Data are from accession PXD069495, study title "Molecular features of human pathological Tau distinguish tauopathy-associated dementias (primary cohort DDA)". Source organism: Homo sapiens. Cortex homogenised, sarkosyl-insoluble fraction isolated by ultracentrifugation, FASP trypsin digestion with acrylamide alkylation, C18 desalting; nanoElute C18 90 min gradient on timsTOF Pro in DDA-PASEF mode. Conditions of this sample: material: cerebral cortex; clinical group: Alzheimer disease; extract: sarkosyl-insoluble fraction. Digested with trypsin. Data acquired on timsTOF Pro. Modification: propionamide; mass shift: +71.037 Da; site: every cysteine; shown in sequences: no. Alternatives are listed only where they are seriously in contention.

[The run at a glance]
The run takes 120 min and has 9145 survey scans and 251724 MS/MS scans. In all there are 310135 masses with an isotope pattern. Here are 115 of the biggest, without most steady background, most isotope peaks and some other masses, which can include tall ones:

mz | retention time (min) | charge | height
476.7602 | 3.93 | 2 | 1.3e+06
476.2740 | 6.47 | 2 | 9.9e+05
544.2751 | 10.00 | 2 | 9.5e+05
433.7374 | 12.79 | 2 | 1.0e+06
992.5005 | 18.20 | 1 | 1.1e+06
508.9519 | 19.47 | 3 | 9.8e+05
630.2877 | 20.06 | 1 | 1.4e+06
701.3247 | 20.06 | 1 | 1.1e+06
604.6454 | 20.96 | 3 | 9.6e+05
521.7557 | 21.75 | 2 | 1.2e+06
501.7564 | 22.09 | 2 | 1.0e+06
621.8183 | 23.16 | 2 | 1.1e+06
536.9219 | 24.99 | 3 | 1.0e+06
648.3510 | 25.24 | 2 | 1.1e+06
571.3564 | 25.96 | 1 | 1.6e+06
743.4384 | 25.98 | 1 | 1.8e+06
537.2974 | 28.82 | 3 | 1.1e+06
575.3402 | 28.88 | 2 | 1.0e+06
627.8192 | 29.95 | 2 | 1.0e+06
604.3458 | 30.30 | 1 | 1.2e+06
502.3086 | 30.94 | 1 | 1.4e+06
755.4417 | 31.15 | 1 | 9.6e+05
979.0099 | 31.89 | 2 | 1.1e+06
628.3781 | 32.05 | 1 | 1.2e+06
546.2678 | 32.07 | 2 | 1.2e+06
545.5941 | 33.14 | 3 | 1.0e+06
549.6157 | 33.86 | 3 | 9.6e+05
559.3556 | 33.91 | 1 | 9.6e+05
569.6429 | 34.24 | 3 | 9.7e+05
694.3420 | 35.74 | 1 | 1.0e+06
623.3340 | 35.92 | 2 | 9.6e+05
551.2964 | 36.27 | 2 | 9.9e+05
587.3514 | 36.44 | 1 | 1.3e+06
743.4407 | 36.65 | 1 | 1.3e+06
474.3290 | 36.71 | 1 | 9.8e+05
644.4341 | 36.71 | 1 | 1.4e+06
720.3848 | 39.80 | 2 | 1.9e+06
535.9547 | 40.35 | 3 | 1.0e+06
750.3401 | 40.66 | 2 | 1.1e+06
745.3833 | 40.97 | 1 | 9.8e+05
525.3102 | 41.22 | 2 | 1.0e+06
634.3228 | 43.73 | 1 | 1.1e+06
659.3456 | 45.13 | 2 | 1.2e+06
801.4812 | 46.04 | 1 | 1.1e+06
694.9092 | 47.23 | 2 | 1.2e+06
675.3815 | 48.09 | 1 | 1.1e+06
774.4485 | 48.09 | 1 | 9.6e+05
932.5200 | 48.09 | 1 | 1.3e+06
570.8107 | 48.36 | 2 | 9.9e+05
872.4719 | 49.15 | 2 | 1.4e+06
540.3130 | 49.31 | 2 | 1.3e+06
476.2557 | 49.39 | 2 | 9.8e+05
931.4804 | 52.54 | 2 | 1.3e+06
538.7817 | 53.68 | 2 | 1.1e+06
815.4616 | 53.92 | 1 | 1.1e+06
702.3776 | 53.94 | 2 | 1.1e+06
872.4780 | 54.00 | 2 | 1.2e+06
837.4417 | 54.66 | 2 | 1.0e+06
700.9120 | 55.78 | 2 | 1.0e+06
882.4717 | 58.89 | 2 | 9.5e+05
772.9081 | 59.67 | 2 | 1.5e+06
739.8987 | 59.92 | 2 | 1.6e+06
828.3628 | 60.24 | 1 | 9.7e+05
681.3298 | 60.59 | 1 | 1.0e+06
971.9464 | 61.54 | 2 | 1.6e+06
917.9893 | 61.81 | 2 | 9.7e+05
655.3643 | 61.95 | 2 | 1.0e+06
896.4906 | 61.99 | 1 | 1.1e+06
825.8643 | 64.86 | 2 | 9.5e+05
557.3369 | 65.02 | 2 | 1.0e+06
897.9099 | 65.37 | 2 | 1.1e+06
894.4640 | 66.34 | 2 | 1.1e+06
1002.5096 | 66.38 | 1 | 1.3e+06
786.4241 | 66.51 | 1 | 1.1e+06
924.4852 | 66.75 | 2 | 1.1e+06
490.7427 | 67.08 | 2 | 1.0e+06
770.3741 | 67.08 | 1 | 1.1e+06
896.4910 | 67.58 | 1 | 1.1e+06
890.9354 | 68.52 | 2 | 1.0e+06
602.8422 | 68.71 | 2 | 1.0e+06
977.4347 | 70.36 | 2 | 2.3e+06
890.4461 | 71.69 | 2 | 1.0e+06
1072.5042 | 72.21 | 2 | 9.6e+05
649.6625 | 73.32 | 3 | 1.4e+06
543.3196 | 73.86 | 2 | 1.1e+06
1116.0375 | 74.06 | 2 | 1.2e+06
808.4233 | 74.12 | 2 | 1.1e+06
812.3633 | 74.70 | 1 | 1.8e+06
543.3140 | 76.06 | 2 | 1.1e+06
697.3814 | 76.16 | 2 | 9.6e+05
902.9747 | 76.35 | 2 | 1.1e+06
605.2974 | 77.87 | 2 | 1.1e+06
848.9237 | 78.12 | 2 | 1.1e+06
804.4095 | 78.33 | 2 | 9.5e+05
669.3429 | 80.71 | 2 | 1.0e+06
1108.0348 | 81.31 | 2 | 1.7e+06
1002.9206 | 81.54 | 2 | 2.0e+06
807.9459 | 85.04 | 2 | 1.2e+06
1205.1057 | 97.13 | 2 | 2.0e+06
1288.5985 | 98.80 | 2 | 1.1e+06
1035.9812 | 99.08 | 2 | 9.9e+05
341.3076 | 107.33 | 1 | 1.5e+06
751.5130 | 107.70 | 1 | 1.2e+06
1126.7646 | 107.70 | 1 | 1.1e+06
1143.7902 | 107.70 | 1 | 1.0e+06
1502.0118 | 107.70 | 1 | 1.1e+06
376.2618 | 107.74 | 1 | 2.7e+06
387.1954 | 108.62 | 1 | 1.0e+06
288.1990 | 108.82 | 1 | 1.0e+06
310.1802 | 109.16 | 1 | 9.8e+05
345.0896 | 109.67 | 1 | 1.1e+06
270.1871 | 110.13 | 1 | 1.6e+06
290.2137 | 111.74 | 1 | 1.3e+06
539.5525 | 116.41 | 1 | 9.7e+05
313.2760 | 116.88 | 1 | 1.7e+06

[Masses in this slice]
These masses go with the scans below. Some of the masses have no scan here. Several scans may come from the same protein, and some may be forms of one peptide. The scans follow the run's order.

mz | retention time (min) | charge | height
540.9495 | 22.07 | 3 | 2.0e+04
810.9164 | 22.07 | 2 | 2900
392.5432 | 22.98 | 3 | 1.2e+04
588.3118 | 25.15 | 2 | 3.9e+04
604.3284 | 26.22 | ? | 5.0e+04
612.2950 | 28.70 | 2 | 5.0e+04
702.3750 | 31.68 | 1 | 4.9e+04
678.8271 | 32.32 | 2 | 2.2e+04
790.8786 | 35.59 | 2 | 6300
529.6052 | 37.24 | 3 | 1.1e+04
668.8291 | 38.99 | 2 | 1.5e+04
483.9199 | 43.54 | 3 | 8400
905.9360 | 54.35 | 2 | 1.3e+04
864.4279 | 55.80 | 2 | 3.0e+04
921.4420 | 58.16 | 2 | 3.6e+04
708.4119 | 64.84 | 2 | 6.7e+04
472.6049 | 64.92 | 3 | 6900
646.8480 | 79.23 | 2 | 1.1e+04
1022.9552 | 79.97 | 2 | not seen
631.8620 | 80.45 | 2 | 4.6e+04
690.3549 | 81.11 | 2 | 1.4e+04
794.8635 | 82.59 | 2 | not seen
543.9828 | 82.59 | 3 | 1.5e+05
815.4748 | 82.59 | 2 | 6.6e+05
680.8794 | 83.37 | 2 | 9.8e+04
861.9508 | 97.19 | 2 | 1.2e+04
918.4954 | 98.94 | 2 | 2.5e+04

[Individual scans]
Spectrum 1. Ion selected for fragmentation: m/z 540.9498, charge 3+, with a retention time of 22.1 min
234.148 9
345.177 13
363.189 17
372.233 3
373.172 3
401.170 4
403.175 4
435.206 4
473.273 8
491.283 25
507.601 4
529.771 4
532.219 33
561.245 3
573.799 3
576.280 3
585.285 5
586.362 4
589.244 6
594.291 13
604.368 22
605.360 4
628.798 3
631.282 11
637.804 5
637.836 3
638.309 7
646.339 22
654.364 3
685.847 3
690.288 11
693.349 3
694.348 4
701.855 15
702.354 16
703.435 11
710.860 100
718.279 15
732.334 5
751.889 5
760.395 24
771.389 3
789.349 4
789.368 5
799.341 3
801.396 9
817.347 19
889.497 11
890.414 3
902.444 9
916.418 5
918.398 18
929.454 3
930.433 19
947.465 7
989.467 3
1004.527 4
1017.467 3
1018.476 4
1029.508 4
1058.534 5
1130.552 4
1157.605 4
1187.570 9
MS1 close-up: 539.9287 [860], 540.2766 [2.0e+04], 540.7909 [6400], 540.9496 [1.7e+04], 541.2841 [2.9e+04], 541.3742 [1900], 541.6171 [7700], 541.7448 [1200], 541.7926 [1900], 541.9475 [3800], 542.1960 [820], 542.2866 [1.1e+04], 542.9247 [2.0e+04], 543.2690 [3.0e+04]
Proposed sequence: TVEMRDGEVIKESK
Confidence: almost certain, 99%
Source protein: Glial fibrillary acidic protein (GFAP, P14136)
Matched peaks: y2 at 234.148, y3-18 at 345.177, y3 at 363.189, internal DGEV at 401.170, internal MRD at 403.175, y4-18 at 473.273, y4 at 491.283, internal EMRD at 532.219, y5-18 at 586.362, y5 at 604.368, y11^2 at 646.339, b12^2 at 694.348, y12-18^2 at 701.855, y12-18^2+i at 702.354, y6 at 703.435, y12^2 at 710.860, b6 at 732.334, y13^2 at 760.395, b7 at 789.349, y8 at 889.497, b8 at 918.398, a9 at 989.467, y9 at 1004.527, b9 at 1017.467, b9+i at 1018.476, b10 at 1130.552

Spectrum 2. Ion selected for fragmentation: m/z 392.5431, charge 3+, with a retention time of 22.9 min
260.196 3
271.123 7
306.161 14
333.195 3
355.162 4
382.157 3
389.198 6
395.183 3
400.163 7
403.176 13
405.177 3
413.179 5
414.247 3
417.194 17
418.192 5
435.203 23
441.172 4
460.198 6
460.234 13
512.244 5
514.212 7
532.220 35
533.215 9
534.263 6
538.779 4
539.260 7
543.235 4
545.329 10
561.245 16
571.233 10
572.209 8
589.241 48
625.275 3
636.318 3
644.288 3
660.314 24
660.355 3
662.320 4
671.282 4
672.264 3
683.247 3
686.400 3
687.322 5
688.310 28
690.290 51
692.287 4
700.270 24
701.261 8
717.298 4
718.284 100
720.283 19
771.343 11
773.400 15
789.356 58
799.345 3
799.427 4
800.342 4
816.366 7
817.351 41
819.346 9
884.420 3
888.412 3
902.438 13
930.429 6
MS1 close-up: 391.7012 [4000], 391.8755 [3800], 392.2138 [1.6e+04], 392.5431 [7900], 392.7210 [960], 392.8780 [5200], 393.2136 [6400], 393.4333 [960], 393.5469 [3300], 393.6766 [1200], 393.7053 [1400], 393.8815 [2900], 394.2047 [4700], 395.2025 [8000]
Proposed sequence: VEMRDGEVIK
Confidence: highly likely, 85%
Source protein: Glial fibrillary acidic protein (GFAP, P14136)
Matched peaks: y2 at 260.196, y9^2 at 538.779, y5 at 545.329, a6 at 660.314, y6 at 660.355, b6-17 at 671.282, b6 at 688.310, a7 at 789.356, b7-18 at 799.345, y7-17 at 799.427, b7 at 817.351

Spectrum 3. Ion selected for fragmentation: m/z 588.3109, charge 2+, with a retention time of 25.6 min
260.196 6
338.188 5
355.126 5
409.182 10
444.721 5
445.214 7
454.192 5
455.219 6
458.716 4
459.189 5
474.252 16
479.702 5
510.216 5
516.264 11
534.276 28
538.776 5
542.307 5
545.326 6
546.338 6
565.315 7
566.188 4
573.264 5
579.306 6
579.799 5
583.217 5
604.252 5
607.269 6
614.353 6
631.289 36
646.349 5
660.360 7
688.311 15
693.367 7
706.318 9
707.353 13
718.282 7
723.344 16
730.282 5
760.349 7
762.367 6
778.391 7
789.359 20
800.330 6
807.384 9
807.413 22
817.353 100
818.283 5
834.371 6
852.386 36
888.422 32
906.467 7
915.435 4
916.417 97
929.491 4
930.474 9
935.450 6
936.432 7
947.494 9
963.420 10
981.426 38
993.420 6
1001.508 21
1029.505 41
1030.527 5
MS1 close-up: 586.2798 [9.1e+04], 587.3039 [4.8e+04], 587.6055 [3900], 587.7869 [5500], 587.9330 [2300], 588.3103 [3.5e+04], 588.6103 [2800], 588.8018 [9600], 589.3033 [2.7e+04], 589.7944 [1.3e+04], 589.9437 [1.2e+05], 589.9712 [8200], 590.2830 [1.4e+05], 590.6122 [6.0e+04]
The same neutral mass as scan 2, at another charge, but 3 min later. Shared peaks include scan 2's b6, b7, y2, y5, y6 and y9^2.
Proposed sequence: VEMRDGEVIK
Confidence: almost certain, 99%
Source protein: Glial fibrillary acidic protein (GFAP, P14136)
Matched peaks: y2 at 260.196, b7^2 at 409.182, b8^2 at 458.716, y8^2 at 474.252, b4 at 516.264, y9^2 at 538.776, y5 at 545.326, prec-18^2 at 579.306, prec-17^2 at 579.799, b5 at 631.289, y6 at 660.360, b6 at 688.311, a7 at 789.359, b7-17 at 800.330, b7 at 817.353, a8 at 888.422, b8 at 916.417, y8-18 at 929.491, y8-17 at 930.474, y8 at 947.494, a9 at 1001.508, b9 at 1029.505

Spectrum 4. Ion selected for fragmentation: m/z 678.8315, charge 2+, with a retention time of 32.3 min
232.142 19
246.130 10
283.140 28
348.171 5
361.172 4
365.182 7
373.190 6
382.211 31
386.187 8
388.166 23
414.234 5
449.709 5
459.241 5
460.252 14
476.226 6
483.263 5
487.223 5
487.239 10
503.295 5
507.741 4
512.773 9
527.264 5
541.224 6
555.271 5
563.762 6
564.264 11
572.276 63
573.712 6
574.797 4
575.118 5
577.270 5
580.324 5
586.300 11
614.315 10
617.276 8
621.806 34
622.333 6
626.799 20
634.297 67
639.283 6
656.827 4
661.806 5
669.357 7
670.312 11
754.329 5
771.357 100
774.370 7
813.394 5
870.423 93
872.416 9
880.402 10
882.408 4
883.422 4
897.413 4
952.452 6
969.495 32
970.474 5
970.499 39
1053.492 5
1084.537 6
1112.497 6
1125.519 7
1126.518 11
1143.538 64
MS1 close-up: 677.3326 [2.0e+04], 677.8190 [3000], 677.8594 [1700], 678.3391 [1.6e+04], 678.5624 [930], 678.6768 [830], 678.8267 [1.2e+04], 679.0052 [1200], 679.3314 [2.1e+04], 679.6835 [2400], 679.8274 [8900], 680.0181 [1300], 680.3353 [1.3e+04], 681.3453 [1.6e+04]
Proposed sequence: NVCVVHCLDGR
Confidence: almost certain, 99%
Source protein: Auxilin (DNAJC6, O75061)
Matched peaks: y2 at 232.142, internal VCV at 373.190, y6^2 at 386.187, b3 at 388.166, a4 at 459.241, y4 at 460.252, b4 at 487.239, y9-17^2 at 563.762, y9^2 at 572.276, b5 at 586.300, y5-17 at 617.276, y10^2 at 621.806, y5 at 634.297, prec-17^2 at 670.312, y6-17 at 754.329, y6 at 771.357, y7 at 870.423, b7 at 897.413, y8-17 at 952.452, y8 at 969.495, y8+i at 970.499, b9 at 1125.519, y9-17 at 1126.518, y9 at 1143.538

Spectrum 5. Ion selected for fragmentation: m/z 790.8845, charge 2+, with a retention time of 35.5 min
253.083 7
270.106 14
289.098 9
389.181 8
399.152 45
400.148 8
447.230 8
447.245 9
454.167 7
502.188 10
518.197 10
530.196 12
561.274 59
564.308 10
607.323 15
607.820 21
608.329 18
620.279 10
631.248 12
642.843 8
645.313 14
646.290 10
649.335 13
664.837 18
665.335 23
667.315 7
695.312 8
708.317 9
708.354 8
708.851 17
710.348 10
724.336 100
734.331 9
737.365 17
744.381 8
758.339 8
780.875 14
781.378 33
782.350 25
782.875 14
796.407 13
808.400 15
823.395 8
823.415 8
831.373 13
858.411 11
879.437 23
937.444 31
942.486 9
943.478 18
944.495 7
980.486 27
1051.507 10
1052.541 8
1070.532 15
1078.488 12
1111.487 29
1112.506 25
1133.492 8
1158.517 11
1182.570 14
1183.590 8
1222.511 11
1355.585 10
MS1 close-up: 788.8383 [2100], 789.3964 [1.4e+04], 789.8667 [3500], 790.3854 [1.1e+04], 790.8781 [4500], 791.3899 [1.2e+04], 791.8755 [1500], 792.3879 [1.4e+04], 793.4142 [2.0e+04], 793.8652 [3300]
Proposed sequence: ILDQCNVYNSGQR
Confidence: almost certain, 99%
Source protein: Heterogeneous nuclear ribonucleoprotein U-like protein 2 (HNRNPUL2, Q1KMD3)
Matched peaks: y4 at 447.230, y5 at 561.274, y10^2 at 620.279, y6 at 724.336, y12^2 at 734.331, b6 at 758.339, prec-17^2 at 782.350, y7 at 823.415, y8 at 937.444, y9 at 1111.487, y10-17 at 1222.511

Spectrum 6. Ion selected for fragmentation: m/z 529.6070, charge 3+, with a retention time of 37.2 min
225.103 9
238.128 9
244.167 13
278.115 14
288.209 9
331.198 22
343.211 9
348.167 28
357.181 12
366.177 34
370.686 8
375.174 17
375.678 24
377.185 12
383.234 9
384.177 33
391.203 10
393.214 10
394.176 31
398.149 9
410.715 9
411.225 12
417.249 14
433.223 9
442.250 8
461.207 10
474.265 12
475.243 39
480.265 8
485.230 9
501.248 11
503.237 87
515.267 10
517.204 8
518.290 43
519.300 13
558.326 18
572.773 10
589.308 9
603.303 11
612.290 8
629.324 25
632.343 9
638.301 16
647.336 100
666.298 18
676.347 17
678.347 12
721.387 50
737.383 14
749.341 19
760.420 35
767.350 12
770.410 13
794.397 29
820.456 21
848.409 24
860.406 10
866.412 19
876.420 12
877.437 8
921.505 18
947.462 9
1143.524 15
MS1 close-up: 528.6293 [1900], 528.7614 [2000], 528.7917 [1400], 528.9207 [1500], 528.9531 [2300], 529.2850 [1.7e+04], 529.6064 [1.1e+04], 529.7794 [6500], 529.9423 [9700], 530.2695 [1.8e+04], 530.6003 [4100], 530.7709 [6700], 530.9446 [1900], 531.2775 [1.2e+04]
Proposed sequence: HLDHYTVYNLSPK
Confidence: almost certain, 99%
Source protein: Auxilin (DNAJC6, O75061)
Matched peaks: y2 at 244.167, y3 at 331.198, b3-18 at 348.167, b3 at 366.177, b6-18^2 at 375.174, internal VYN at 377.185, b6^2 at 384.177, a4 at 475.243, b4-18 at 485.230, internal HYTV at 501.248, b4 at 503.237, internal DHYT at 517.204, y5 at 558.326, a5 at 638.301, b5 at 666.298, y6 at 721.387, b6-18 at 749.341, b6 at 767.350, y7 at 820.456, b7-18 at 848.409, b7 at 866.412, y8 at 921.505, b9 at 1143.524

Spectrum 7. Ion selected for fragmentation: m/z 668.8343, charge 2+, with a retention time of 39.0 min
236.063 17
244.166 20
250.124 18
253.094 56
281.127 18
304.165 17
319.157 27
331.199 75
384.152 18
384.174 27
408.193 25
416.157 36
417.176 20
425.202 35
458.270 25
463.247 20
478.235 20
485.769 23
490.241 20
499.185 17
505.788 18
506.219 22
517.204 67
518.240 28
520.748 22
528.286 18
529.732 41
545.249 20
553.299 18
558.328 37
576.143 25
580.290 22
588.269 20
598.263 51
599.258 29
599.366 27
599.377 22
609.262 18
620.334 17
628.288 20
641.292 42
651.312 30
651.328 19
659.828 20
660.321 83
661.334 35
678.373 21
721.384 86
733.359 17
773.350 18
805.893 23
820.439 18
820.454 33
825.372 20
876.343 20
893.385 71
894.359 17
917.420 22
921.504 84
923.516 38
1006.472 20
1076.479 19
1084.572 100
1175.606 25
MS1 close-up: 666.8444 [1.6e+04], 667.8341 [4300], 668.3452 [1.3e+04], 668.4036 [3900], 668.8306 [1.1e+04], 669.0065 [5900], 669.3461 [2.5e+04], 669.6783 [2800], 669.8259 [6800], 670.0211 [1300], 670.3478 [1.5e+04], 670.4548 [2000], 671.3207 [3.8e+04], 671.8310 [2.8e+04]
Against scan 6, this peptide measures about 250.15 Da lighter. Recurring here: scan 6's y2, y3, y5, y6, y7 and y8. Shifted by that mass: that scan's b4 to 253.094 (b2 here), b5 to 416.157 (b3 here), b6 to 517.204 (b4 here), b9 to 893.385 (b7 here).
Proposed sequence: DHYTVYNLSPK
Confidence: almost certain, 99%
Source protein: Auxilin (DNAJC6, O75061)
Matched peaks: y2 at 244.166, b2 at 253.094, y3 at 331.199, b3 at 416.157, b4 at 517.204, y5 at 558.328, b5-18 at 598.263, prec-18^2 at 659.828, prec-17^2 at 660.321, y6 at 721.384, y7 at 820.454, b7-17 at 876.343, b7 at 893.385, y8 at 921.504, b8 at 1006.472, b9-17 at 1076.479, y9 at 1084.572

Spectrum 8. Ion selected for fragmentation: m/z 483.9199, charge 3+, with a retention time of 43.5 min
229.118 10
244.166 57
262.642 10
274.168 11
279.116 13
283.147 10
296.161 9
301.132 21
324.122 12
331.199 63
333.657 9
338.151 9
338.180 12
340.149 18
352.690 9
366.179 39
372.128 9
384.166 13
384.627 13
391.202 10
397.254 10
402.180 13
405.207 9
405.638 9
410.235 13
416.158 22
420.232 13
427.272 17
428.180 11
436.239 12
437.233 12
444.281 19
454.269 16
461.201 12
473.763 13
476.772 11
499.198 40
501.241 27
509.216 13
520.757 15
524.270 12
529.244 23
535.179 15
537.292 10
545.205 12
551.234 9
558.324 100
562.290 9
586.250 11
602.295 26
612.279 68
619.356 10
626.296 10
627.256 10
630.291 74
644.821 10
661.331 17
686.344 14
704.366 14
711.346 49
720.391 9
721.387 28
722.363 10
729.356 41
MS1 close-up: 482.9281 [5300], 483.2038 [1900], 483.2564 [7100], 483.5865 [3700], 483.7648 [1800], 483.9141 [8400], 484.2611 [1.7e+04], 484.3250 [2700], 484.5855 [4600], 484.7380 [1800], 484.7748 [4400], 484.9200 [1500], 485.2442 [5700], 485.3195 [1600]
Relative to scan 7, this peptide measures about 113.08 Da heavier. Shared peaks include that scan's y2, y3, y5 and y6. Moved by the same mass: that scan's b2 to 366.179 (b3 here), b3 to 529.244 (b4 here), b4 to 630.291 (b5 here).
Proposed sequence: LDHYTVYNLSPK
Confidence: almost certain, 99%
Source protein: Auxilin (DNAJC6, O75061)
Matched peaks: b2 at 229.118, y2 at 244.166, internal HY at 301.132, y3 at 331.199, a3 at 338.180, y6-17^2 at 352.690, b3 at 366.179, internal HYT-18 at 384.166, internal HYT at 402.180, internal DHY at 416.158, y4 at 444.281, b4 at 529.244, y5 at 558.324, a5 at 602.295, b5-18 at 612.279, b5 at 630.291, y6-17 at 704.366, b6-18 at 711.346, y6 at 721.387, b6 at 729.356

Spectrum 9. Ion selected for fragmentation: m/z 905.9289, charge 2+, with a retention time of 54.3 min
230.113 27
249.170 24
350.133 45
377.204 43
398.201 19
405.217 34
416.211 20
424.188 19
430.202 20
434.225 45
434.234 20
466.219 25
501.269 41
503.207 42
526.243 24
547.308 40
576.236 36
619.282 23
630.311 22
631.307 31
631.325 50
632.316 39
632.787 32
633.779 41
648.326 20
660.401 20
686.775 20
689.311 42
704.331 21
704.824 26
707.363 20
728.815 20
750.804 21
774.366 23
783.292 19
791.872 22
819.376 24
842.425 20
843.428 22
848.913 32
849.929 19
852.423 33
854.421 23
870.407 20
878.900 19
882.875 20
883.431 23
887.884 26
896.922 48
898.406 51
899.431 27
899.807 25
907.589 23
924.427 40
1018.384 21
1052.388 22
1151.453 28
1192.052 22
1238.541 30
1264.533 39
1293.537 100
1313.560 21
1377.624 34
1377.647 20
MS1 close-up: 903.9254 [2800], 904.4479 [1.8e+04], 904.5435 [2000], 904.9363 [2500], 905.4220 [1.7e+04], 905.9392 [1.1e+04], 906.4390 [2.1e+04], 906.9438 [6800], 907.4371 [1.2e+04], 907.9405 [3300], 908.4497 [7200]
Proposed sequence: N[Deamidated]GCRPYCDVLIGETK
Confidence: about even, 50%
Source protein: Auxilin (DNAJC6, O75061), if the peptide is right
Matched peaks: y3 at 377.204, y4-18 at 416.211, y4 at 434.225, b4 at 503.207, y5 at 547.308, b9^2 at 576.236, b10^2 at 632.787, y6 at 660.401, b11^2 at 689.311, prec-18^2 at 896.922, b8 at 1052.388, b9 at 1151.453, b10 at 1264.533, b11 at 1377.624

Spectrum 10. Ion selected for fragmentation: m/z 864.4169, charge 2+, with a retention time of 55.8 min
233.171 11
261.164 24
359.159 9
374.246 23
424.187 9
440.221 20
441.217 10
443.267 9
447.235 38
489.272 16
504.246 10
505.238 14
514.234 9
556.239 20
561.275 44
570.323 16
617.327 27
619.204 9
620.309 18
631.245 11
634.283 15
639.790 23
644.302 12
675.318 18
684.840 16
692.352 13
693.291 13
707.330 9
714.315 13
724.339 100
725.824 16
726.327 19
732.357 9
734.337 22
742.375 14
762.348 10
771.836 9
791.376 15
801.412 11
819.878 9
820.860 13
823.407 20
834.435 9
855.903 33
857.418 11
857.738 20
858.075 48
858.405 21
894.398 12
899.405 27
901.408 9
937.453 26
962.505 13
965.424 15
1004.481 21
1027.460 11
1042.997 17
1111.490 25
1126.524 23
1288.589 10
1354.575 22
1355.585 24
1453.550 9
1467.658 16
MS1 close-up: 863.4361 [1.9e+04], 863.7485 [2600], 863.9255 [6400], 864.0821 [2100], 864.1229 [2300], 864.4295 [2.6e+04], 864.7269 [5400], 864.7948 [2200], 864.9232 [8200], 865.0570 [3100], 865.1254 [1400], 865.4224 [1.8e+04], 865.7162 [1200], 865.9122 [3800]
Compared with scan 5, this peptide measures about 147.06 Da heavier. The peaks in common include that scan's y4, y5, y6, y7, y8, y9 and y12^2.
Proposed sequence: FILDQCNVYNSGQR
Confidence: almost certain, 99%
Source protein: Heterogeneous nuclear ribonucleoprotein U-like protein 2 (HNRNPUL2, Q1KMD3)
Matched peaks: b2 at 261.164, b3 at 374.246, y4 at 447.235, b4 at 489.272, y5 at 561.275, b5 at 617.327, y6 at 724.339, y12-17^2 at 725.824, y12-17^2+i at 726.327, y12^2 at 734.337, b6 at 791.376, y7 at 823.407, prec-17^2 at 855.903, y8 at 937.453, b8 at 1004.481, y9 at 1111.490, y11 at 1354.575, y11+i at 1355.585, y12 at 1467.658

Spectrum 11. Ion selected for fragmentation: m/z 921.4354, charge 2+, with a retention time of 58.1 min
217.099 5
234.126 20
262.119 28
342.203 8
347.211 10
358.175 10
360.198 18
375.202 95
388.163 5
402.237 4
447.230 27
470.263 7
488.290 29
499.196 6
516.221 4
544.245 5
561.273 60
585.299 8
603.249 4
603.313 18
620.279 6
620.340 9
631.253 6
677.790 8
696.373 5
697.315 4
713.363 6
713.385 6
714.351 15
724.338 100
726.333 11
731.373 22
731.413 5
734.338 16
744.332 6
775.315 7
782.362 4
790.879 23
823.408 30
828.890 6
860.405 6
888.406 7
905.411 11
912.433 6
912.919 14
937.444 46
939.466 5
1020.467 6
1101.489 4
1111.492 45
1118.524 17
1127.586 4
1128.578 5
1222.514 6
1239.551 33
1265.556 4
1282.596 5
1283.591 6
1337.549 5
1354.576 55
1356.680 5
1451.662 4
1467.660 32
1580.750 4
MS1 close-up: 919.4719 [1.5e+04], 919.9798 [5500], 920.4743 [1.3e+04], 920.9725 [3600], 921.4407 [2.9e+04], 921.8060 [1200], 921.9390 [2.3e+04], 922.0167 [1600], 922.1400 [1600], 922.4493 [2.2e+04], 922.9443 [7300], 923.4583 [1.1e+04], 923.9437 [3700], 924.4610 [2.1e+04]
Relative to scan 10, the neutral mass is about 114.04 Da heavier. Recurring here: scan 10's y5, y6, y7, y8, y9, y11, y12 and y12^2. Shifted by that mass: that scan's b2 to 375.202 (b3 here), b3 to 488.290 (b4 here), b4 to 603.313 (b5 here), b5 to 731.373 (b6 here), b6 to 905.411 (b7 here).
Proposed sequence: NFILDQCNVYNSGQR
Confidence: almost certain, 99%
Source protein: Heterogeneous nuclear ribonucleoprotein U-like protein 2 (HNRNPUL2, Q1KMD3)
Matched peaks: a2 at 234.126, b2 at 262.119, internal ILD at 342.203, a3 at 347.211, b3-17 at 358.175, y3 at 360.198, b3 at 375.202, internal CNV at 388.163, y4 at 447.230, internal ILDQ at 470.263, b4 at 488.290, internal QCNV at 516.221, y5-17 at 544.245, y5 at 561.273, b5-18 at 585.299, b5 at 603.313, y10^2 at 620.279, y11^2 at 677.790, b6-18 at 713.363, b6-17 at 714.351, y6 at 724.338, b6 at 731.373, y12^2 at 734.338, y13-17^2 at 782.362, y13^2 at 790.879, y7 at 823.408, b7 at 905.411, prec-18^2 at 912.433, prec-17^2 at 912.919, y8 at 937.444, b9-17 at 1101.489, y9 at 1111.492, b9 at 1118.524, y10-17 at 1222.514, y10 at 1239.551, y11-17 at 1337.549, y11 at 1354.576, y12 at 1467.660, y13 at 1580.750

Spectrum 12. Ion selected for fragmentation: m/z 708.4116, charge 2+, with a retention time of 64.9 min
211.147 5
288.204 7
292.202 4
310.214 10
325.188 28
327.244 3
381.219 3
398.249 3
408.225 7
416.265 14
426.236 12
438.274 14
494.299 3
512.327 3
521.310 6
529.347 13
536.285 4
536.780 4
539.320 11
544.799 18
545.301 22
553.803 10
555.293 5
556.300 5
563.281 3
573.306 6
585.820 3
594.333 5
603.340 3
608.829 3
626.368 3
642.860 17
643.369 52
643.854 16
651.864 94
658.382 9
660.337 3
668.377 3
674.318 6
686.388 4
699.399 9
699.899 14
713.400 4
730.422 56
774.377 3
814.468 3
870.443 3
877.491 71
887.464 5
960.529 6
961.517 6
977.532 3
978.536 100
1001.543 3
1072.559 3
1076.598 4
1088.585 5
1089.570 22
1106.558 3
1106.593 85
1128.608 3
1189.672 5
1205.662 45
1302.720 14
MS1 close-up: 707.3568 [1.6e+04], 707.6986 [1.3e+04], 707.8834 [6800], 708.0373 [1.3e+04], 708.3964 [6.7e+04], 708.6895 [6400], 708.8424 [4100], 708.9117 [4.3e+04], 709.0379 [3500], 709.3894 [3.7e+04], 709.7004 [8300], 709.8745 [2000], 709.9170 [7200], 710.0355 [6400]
Proposed sequence: IPVQTFSNLQIR
Confidence: almost certain, 99%
Source protein: Glial fibrillary acidic protein (GFAP, P14136)
Matched peaks: b2 at 211.147, y2 at 288.204, b3-18 at 292.202, b3 at 310.214, internal PVQ at 325.188, y3-18 at 398.249, y3 at 416.265, internal PVQT at 426.236, b4 at 438.274, b5-18 at 521.310, y4 at 529.347, b5 at 539.320, y9-18^2 at 544.799, y9-18^2+i at 545.301, y9^2 at 553.803, internal PVQTF at 573.306, y10-18^2 at 594.333, y10^2 at 603.340, y5-17 at 626.368, y11-18^2 at 642.860, y11^2 at 651.864, internal PVQTFS at 660.337, b6-18 at 668.377, b6 at 686.388, prec-18^2 at 699.399, prec-17^2 at 699.899, y6-17 at 713.400, y6 at 730.422, b8-17 at 870.443, y7 at 877.491, b8 at 887.464, y8-18 at 960.529, y8-17 at 961.517, y8 at 978.536, y9-18 at 1088.585, y9-17 at 1089.570, y9 at 1106.593, b10 at 1128.608, y10 at 1205.662, y11 at 1302.720

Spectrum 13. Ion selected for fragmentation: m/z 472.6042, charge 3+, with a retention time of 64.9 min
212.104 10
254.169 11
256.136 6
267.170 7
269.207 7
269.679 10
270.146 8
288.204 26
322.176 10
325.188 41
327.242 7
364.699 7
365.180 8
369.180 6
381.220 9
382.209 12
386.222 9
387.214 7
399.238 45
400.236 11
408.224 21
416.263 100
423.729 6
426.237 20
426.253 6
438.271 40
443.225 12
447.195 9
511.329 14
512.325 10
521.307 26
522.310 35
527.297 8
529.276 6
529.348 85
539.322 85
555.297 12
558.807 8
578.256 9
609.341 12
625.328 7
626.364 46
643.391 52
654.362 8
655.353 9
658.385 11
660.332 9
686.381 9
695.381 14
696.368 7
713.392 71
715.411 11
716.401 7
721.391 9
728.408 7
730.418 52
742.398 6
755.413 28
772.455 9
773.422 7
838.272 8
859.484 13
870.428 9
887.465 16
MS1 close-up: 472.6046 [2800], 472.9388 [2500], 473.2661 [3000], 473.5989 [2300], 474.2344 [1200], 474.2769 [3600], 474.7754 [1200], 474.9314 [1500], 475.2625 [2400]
Same neutral mass as scan 12, at another charge and at about the same time. The peaks in common include scan 12's b4, b5, b8, y2, y3, y4 and y6.
Proposed sequence: IPVQTFSNLQIR
Confidence: almost certain, 98%
Source protein: Glial fibrillary acidic protein (GFAP, P14136)
Matched peaks: y2 at 288.204, internal PVQ at 325.188, y3-17 at 399.238, y3 at 416.263, internal PVQT at 426.237, b4 at 438.271, internal SNLQ at 443.225, a5 at 511.329, y4-17 at 512.325, b5-18 at 521.307, y4 at 529.348, b5 at 539.322, y5-17 at 626.364, y5 at 643.391, y6-17 at 713.392, y6 at 730.418, b7-18 at 755.413, b7 at 773.422, y7-18 at 859.484, b8 at 887.465

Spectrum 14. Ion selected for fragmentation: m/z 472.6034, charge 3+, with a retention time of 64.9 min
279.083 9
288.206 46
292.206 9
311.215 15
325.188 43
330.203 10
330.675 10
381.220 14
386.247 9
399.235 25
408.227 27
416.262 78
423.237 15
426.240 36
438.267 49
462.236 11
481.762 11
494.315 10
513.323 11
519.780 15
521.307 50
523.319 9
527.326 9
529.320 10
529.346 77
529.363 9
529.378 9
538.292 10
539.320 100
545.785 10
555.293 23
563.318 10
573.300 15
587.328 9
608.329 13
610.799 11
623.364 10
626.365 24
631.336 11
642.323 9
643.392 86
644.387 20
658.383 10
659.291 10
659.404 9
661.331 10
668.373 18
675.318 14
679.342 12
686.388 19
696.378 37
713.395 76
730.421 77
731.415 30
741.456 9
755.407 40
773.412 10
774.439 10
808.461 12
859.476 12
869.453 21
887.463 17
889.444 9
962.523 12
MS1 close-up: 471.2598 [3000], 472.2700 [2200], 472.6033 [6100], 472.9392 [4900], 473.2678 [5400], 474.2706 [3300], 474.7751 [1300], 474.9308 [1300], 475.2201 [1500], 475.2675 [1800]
The same precursor as scan 13 and at about the same time. Shared peaks include scan 13's b5, b7, b8, y2, y3, y4, y5 and y6.
Proposed sequence: IPVQTFSNLQIR
Confidence: almost certain, 98%
Source protein: Glial fibrillary acidic protein (GFAP, P14136)
Matched peaks: y2 at 288.206, internal PVQ at 325.188, y3-17 at 399.235, y3 at 416.262, b4 at 438.267, internal FSNL at 462.236, b5-18 at 521.307, y4 at 529.346, b5 at 539.320, internal PVQTF at 573.300, y5-17 at 626.365, y5 at 643.392, b6-18 at 668.373, b6 at 686.388, y6-17 at 713.395, y6 at 730.421, b7-18 at 755.407, b7 at 773.412, y7-18 at 859.476, b8-18 at 869.453, b8 at 887.463

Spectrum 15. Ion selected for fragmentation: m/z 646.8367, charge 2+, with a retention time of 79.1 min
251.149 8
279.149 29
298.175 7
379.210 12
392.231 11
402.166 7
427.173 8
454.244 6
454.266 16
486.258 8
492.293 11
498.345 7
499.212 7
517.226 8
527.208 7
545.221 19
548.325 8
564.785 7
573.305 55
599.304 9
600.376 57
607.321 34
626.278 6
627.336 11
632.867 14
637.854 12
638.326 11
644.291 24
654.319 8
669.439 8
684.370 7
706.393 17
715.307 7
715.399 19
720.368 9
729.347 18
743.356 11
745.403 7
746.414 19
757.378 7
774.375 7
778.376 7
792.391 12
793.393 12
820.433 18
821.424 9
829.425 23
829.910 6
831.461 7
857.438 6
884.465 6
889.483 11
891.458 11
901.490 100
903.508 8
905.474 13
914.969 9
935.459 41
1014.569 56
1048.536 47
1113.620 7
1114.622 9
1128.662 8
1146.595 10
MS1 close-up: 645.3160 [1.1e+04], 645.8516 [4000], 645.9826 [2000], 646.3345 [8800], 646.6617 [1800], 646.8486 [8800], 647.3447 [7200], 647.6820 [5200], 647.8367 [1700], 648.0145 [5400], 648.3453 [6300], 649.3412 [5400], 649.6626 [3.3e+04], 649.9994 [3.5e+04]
Proposed sequence: FPLDNVDIGFR
Confidence: almost certain, 99%
Source protein: Auxilin (DNAJC6, O75061)
Matched peaks: y3 at 379.210, y4 at 492.293, y10-17^2 at 564.785, y10^2 at 573.305, y5 at 607.321, prec-17^2 at 638.326, y6 at 706.393, y7 at 820.433, y8 at 935.459, y9 at 1048.536

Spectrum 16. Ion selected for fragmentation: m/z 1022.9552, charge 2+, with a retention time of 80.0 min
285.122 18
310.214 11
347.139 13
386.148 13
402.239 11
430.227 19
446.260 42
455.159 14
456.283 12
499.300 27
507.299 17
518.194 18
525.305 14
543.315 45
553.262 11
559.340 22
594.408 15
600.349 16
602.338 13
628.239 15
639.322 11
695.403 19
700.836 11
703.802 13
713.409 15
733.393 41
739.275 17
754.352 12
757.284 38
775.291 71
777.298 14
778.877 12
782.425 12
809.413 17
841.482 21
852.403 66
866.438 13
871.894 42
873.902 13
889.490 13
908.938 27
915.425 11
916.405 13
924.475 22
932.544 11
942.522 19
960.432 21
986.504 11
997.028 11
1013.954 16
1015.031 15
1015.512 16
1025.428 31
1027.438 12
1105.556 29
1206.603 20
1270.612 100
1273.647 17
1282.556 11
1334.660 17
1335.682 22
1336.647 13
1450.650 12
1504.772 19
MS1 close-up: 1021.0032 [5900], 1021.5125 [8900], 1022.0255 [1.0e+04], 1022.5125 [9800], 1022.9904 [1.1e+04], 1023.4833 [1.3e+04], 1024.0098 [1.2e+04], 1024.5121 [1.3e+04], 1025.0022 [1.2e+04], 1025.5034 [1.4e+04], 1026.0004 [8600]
Proposed sequence: GASSPDMEPSYGGGLFDMVK
Confidence: highly likely, 90%
Source protein: Auxilin (DNAJC6, O75061)
Matched peaks: b4-18 at 285.122, b7-18 at 628.239, y5 at 639.322, b8-18 at 757.284, b8 at 775.291, y7 at 809.413, y8 at 866.438, y16^2 at 871.894, y17^2 at 915.425, prec-18^2 at 1013.954, y12 at 1270.612

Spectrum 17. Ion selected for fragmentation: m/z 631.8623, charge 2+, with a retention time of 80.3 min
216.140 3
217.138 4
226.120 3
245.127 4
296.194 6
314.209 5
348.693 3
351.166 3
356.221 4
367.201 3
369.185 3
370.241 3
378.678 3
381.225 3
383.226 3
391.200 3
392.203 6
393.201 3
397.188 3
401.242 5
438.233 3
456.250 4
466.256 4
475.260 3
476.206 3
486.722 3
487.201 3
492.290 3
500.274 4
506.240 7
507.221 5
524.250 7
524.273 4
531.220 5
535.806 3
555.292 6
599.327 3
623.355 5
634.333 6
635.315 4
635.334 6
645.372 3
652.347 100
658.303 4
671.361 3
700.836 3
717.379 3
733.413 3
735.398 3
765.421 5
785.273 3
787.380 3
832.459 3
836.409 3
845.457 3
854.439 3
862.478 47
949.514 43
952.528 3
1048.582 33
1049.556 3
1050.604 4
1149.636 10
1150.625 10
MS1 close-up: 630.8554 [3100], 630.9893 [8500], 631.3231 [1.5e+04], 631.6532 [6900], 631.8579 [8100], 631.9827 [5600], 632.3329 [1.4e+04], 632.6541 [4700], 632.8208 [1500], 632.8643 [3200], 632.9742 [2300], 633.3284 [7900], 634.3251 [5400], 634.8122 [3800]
Proposed sequence: ITVSPIPFFNK
Confidence: almost certain, 99%
Source protein: Auxilin (DNAJC6, O75061)
Matched peaks: internal PF at 245.127, b3-18 at 296.194, b3 at 314.209, y6^2 at 383.226, y3-17 at 391.200, b4 at 401.242, y8-18^2 at 466.256, y8^2 at 475.260, internal PFFN at 506.240, y4 at 555.292, prec-17^2 at 623.355, y5-17 at 635.315, y5 at 652.347, y6 at 765.421, y7-17 at 845.457, y7 at 862.478, y8 at 949.514, y9 at 1048.582, y10 at 1149.636

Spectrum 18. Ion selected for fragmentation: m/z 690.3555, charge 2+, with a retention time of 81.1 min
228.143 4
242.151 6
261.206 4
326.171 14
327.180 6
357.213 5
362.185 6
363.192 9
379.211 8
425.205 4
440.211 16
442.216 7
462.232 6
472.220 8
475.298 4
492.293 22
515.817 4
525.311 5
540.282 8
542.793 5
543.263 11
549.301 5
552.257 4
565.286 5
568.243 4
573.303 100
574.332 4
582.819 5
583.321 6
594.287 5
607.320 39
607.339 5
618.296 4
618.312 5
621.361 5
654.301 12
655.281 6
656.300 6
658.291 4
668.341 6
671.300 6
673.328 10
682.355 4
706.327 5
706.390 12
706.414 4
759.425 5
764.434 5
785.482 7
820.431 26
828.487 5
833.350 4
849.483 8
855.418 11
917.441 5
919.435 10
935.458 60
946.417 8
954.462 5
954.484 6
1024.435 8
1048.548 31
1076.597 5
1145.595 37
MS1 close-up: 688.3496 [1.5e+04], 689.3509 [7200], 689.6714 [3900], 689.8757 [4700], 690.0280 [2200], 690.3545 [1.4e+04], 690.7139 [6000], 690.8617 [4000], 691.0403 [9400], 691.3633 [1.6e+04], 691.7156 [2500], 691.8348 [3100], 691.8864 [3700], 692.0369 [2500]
Relative to scan 15, the neutral mass is about 87.04 Da heavier. Recurring here: that scan's y3, y4, y5, y6, y7, y8, y9 and y10^2.
Proposed sequence: SFPLDNVDIGFR
Confidence: almost certain, 99%
Source protein: Auxilin (DNAJC6, O75061)
Matched peaks: internal PLD at 326.171, y3-17 at 362.185, y3 at 379.211, internal PLDN at 440.211, y4 at 492.293, y10^2 at 573.303, y5 at 607.320, b6-18 at 656.300, y6 at 706.390, y7 at 820.431, y8-18 at 917.441, y8 at 935.458, y9 at 1048.548, y10 at 1145.595

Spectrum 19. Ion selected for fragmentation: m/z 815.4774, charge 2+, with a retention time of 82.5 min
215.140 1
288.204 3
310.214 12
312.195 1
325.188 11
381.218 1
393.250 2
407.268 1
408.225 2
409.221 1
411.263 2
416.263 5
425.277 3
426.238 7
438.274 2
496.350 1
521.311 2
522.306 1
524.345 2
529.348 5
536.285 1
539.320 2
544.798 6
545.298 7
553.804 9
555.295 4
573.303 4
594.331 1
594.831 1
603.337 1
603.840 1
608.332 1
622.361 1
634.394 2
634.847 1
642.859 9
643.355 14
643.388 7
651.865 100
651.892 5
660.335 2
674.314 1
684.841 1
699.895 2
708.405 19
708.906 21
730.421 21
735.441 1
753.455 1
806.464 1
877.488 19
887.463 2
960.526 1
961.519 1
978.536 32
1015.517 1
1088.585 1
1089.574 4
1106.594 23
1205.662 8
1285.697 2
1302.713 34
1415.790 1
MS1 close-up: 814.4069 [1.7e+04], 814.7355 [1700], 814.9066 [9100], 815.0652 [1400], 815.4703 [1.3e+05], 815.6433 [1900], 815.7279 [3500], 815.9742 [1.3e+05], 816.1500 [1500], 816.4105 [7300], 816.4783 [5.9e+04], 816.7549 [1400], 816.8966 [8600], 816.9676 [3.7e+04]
Relative to scan 12, the neutral mass is about 214.13 Da heavier. The peaks in common include scan 12's y7, y8, y9, y9^2, y10, y10^2, y11 and y11^2. Moved by the same mass: that scan's b2 to 425.277 (b4 here), b3 to 524.345 (b5 here), b5 to 753.455 (b7 here).
Proposed sequence: ITIPVQTFSNLQIR
Confidence: almost certain, 99%
Source protein: Glial fibrillary acidic protein (GFAP, P14136)
Matched peaks: b2 at 215.140, y2 at 288.204, b3-18 at 310.214, internal TIP at 312.195, internal PVQ at 325.188, b4-18 at 407.268, internal TIPV at 411.263, y3 at 416.263, b4 at 425.277, internal PVQT at 426.238, internal IPVQ at 438.274, a5 at 496.350, b5 at 524.345, y4 at 529.348, y9-18^2 at 544.798, y9-17^2 at 545.298, y9^2 at 553.804, internal PVQTF at 573.303, y10-18^2 at 594.331, y10-17^2 at 594.831, y10^2 at 603.337, y10^2+i at 603.840, b6-18 at 634.394, y11-18^2 at 642.859, y11-17^2 at 643.355, y5 at 643.388, y11^2 at 651.865, internal PVQTFS at 660.335, y12-17^2 at 699.895, y12^2 at 708.405, y12^2+i at 708.906, y6 at 730.421, b7-18 at 735.441, b7 at 753.455, prec-18^2 at 806.464, y7 at 877.488, y8-18 at 960.526, y8-17 at 961.519, y8 at 978.536, y9-18 at 1088.585, y9-17 at 1089.574, y9 at 1106.594, y10 at 1205.662, y11-17 at 1285.697, y11 at 1302.713, y12 at 1415.790

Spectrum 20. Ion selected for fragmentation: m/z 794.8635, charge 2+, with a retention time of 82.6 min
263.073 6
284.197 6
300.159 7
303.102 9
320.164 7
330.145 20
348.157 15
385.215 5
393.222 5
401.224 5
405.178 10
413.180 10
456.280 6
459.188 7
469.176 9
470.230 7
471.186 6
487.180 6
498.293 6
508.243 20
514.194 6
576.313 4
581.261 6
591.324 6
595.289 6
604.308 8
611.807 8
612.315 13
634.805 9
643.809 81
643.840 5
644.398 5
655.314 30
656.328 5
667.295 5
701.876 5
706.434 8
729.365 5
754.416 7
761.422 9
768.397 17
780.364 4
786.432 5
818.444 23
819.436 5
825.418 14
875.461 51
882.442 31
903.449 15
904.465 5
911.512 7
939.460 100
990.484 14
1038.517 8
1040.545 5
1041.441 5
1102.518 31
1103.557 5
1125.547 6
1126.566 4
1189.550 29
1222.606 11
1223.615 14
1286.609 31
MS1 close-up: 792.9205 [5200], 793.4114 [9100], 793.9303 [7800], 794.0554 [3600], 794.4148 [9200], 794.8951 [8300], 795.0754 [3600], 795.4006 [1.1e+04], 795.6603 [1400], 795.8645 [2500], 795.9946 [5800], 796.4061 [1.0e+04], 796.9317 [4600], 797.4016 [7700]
Proposed sequence: [Acetyl]-MEPSYGGGLFDM[Oxidation]VK
Confidence: almost certain, 99%
Source protein: Auxilin (DNAJC6, O75061)
Matched peaks: b2 at 303.102, internal PSY-18 at 330.145, internal PSY at 348.157, y3 at 393.222, internal PSYG at 405.178, a4 at 459.188, b4-18 at 469.176, y9^2 at 470.230, b4 at 487.180, y4 at 508.243, y11^2 at 595.289, y12-64^2 at 611.807, y12-18^2 at 634.805, y12^2 at 643.809, y5 at 655.314, y7-64 at 761.422, y6 at 768.397, y8-64 at 818.444, y7 at 825.418, y9-64 at 875.461, y8 at 882.442, y9 at 939.460, y10 at 1102.518, y11 at 1189.550, y12-64 at 1222.606, y12-64+i at 1223.615, y12 at 1286.609

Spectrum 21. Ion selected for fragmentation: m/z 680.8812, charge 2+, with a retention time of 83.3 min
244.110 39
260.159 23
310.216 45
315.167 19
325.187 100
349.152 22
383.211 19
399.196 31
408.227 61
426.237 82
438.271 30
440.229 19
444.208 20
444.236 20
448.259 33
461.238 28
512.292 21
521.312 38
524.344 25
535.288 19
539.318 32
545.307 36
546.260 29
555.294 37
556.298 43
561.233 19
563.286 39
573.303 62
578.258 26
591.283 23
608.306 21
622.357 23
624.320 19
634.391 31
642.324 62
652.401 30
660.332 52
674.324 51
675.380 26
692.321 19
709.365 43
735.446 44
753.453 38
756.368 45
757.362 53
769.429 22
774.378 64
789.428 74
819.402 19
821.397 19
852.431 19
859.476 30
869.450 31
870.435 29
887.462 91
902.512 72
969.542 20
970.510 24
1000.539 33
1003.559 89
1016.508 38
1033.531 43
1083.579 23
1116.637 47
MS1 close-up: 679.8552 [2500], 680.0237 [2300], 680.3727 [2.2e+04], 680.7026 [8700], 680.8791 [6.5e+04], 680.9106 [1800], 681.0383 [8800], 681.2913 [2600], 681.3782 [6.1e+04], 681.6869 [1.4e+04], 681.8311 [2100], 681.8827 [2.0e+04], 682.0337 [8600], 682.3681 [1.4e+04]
Compared with scan 19, the neutral mass is about 269.19 Da lighter. Recurring here: that scan's b5 and b7. Shifted by that mass: scan 19's y4 to 260.159 (y2 here), y6 to 461.238 (y4 here), y7 to 608.306 (y5 here), y11 to 1033.531 (y9 here).
Proposed sequence: ITIPVQTFSNLQ
Confidence: almost certain, 99%
Source protein: Glial fibrillary acidic protein (GFAP, P14136)
Matched peaks: y2 at 260.159, b3-18 at 310.216, internal SNL at 315.167, internal PVQ at 325.187, internal FSN at 349.152, internal PVQT at 426.237, internal IPVQ at 438.271, y4-17 at 444.208, y4 at 461.238, b5 at 524.344, internal PVQTF at 573.303, y5-17 at 591.283, y5 at 608.306, b6-18 at 634.391, b6 at 652.401, internal PVQTFS at 660.332, y6-17 at 692.321, y6 at 709.365, b7-18 at 735.446, b7 at 753.453, y7-18 at 819.402, b9-18 at 969.542, b9-17 at 970.510, y9-17 at 1016.508, y9 at 1033.531, b10-18 at 1083.579

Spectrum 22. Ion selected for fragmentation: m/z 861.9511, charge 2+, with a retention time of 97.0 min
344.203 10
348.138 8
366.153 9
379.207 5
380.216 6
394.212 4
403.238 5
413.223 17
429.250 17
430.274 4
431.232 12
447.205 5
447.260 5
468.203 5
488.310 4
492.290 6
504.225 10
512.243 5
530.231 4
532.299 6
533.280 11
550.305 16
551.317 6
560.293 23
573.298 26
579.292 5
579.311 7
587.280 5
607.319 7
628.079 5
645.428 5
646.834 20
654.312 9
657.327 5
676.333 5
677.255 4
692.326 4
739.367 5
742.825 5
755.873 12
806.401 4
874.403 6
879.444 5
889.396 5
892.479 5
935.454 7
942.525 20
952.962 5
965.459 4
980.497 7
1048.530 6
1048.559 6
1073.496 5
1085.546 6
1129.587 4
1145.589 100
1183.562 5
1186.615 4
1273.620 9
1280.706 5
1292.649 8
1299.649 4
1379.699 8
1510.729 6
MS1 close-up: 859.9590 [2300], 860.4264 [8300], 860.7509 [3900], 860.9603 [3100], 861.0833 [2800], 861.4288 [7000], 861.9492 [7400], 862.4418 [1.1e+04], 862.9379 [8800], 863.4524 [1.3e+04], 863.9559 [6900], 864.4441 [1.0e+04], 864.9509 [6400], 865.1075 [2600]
Against scan 18, this peptide measures about 343.19 Da heavier. The peaks in common include that scan's y3, y4, y5, y8, y9, y10 and y10^2.
Proposed sequence: IVMSFPLDNVDIGFR
Confidence: almost certain, 99%
Source protein: Auxilin (DNAJC6, O75061)
Matched peaks: b3 at 344.203, y3 at 379.207, a4 at 403.238, b4-18 at 413.223, b4 at 431.232, y4 at 492.290, b5-18 at 560.293, y10^2 at 573.298, y5 at 607.319, y11^2 at 646.834, y13^2 at 755.873, y8 at 935.454, y9 at 1048.530, y10 at 1145.589, y11 at 1292.649, y12 at 1379.699, y13 at 1510.729

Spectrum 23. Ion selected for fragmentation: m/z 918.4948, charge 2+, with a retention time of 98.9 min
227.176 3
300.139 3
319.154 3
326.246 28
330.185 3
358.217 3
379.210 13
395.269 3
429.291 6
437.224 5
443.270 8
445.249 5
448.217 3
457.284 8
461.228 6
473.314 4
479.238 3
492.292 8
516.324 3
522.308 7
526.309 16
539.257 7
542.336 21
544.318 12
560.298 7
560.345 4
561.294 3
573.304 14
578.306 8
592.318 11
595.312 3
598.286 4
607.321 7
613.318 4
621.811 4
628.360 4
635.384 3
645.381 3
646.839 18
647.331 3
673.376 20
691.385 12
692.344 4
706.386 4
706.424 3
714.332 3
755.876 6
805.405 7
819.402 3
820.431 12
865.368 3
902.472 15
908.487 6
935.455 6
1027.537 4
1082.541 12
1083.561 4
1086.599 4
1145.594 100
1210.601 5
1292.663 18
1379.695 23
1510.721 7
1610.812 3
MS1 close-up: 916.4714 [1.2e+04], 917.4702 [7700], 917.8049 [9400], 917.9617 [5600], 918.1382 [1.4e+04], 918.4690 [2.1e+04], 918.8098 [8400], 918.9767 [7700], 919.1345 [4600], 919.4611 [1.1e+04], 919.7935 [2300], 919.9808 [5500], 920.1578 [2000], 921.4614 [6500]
Relative to scan 22, the neutral mass is about 113.09 Da heavier. Shared peaks include scan 22's y8, y10, y10^2, y11, y11^2, y12, y13 and y13^2. Shifted by that mass: scan 22's b3 to 457.284 (b4 here), b4 to 544.318 (b5 here).
Proposed sequence: IIVMSFPLDNVDIGFR
Confidence: almost certain, 99%
Source protein: Auxilin (DNAJC6, O75061)
Matched peaks: b2 at 227.176, b3 at 326.246, y3 at 379.210, a4 at 429.291, b4 at 457.284, y4 at 492.292, a5 at 516.324, b5-18 at 526.309, b5 at 544.318, y10^2 at 573.304, y5 at 607.321, y11^2 at 646.839, b6-18 at 673.376, b6 at 691.385, y6 at 706.386, y13^2 at 755.876, y14^2 at 805.405, y7 at 820.431, y8 at 935.455, y10 at 1145.594, y11 at 1292.663, y12 at 1379.695, y13 at 1510.721
Probably co-isolated: VSPETVDSVIMGNVLQSSSDAIYLAR/3 at m/z 917.80, with b6 at 613.318, y5 at 635.384, y6 at 706.424, y8 at 908.487, b10 at 1027.537, y10 at 1082.541, y11 at 1210.601

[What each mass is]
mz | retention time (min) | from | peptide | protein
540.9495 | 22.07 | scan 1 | TVEMRDGEVIKESK | GFAP
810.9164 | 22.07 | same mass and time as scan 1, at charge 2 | TVEMRDGEVIKESK | GFAP
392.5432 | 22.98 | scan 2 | VEMRDGEVIK | GFAP
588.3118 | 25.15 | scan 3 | VEMRDGEVIK | GFAP
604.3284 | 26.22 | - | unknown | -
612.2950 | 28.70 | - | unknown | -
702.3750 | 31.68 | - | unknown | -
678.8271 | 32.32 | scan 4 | NVCVVHCLDGR | DNAJC6
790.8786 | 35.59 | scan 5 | ILDQCNVYNSGQR | HNRNPUL2
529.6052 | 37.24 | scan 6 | HLDHYTVYNLSPK | DNAJC6
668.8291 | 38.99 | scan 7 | DHYTVYNLSPK | DNAJC6
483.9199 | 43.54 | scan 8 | LDHYTVYNLSPK | DNAJC6
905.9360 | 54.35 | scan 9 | N[Deamidated]GCRPYCDVLIGETK (uncertain) | DNAJC6, if the peptide is right
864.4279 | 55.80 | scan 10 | FILDQCNVYNSGQR | HNRNPUL2
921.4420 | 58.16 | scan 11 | NFILDQCNVYNSGQR | HNRNPUL2
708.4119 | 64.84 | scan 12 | IPVQTFSNLQIR | GFAP
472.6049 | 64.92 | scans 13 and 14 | IPVQTFSNLQIR | GFAP
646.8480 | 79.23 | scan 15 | FPLDNVDIGFR | DNAJC6
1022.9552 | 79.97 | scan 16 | GASSPDMEPSYGGGLFDMVK | DNAJC6
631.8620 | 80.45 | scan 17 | ITVSPIPFFNK | DNAJC6
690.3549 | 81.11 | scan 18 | SFPLDNVDIGFR | DNAJC6
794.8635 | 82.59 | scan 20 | [Acetyl]-MEPSYGGGLFDM[Oxidation]VK | DNAJC6
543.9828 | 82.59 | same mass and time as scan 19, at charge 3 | ITIPVQTFSNLQIR | GFAP
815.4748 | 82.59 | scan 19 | ITIPVQTFSNLQIR | GFAP
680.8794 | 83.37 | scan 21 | ITIPVQTFSNLQ | GFAP
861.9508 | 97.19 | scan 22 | IVMSFPLDNVDIGFR | DNAJC6
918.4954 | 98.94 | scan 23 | IIVMSFPLDNVDIGFR | DNAJC6

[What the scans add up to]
- Scans 1, 2, 3, 12, 13, 14, 19 and 21: 5 peptides of Glial fibrillary acidic protein (GFAP, P14136). These scans cover residues 377-390 and 412-425 of its 432 residues.
- Scans 4, 6, 7, 8, 15, 16, 17, 18, 20, 22 and 23: 11 peptides of Auxilin (DNAJC6, O75061). These scans cover residues 8-27, 73-88, 102-114, 158-168 and 236-246 of its 913 residues. Scan 9 may belong here too.
- Scans 5, 10 and 11: 3 peptides of Heterogeneous nuclear ribonucleoprotein U-like protein 2 (HNRNPUL2, Q1KMD3). These scans cover residues 532-546 of its 747 residues.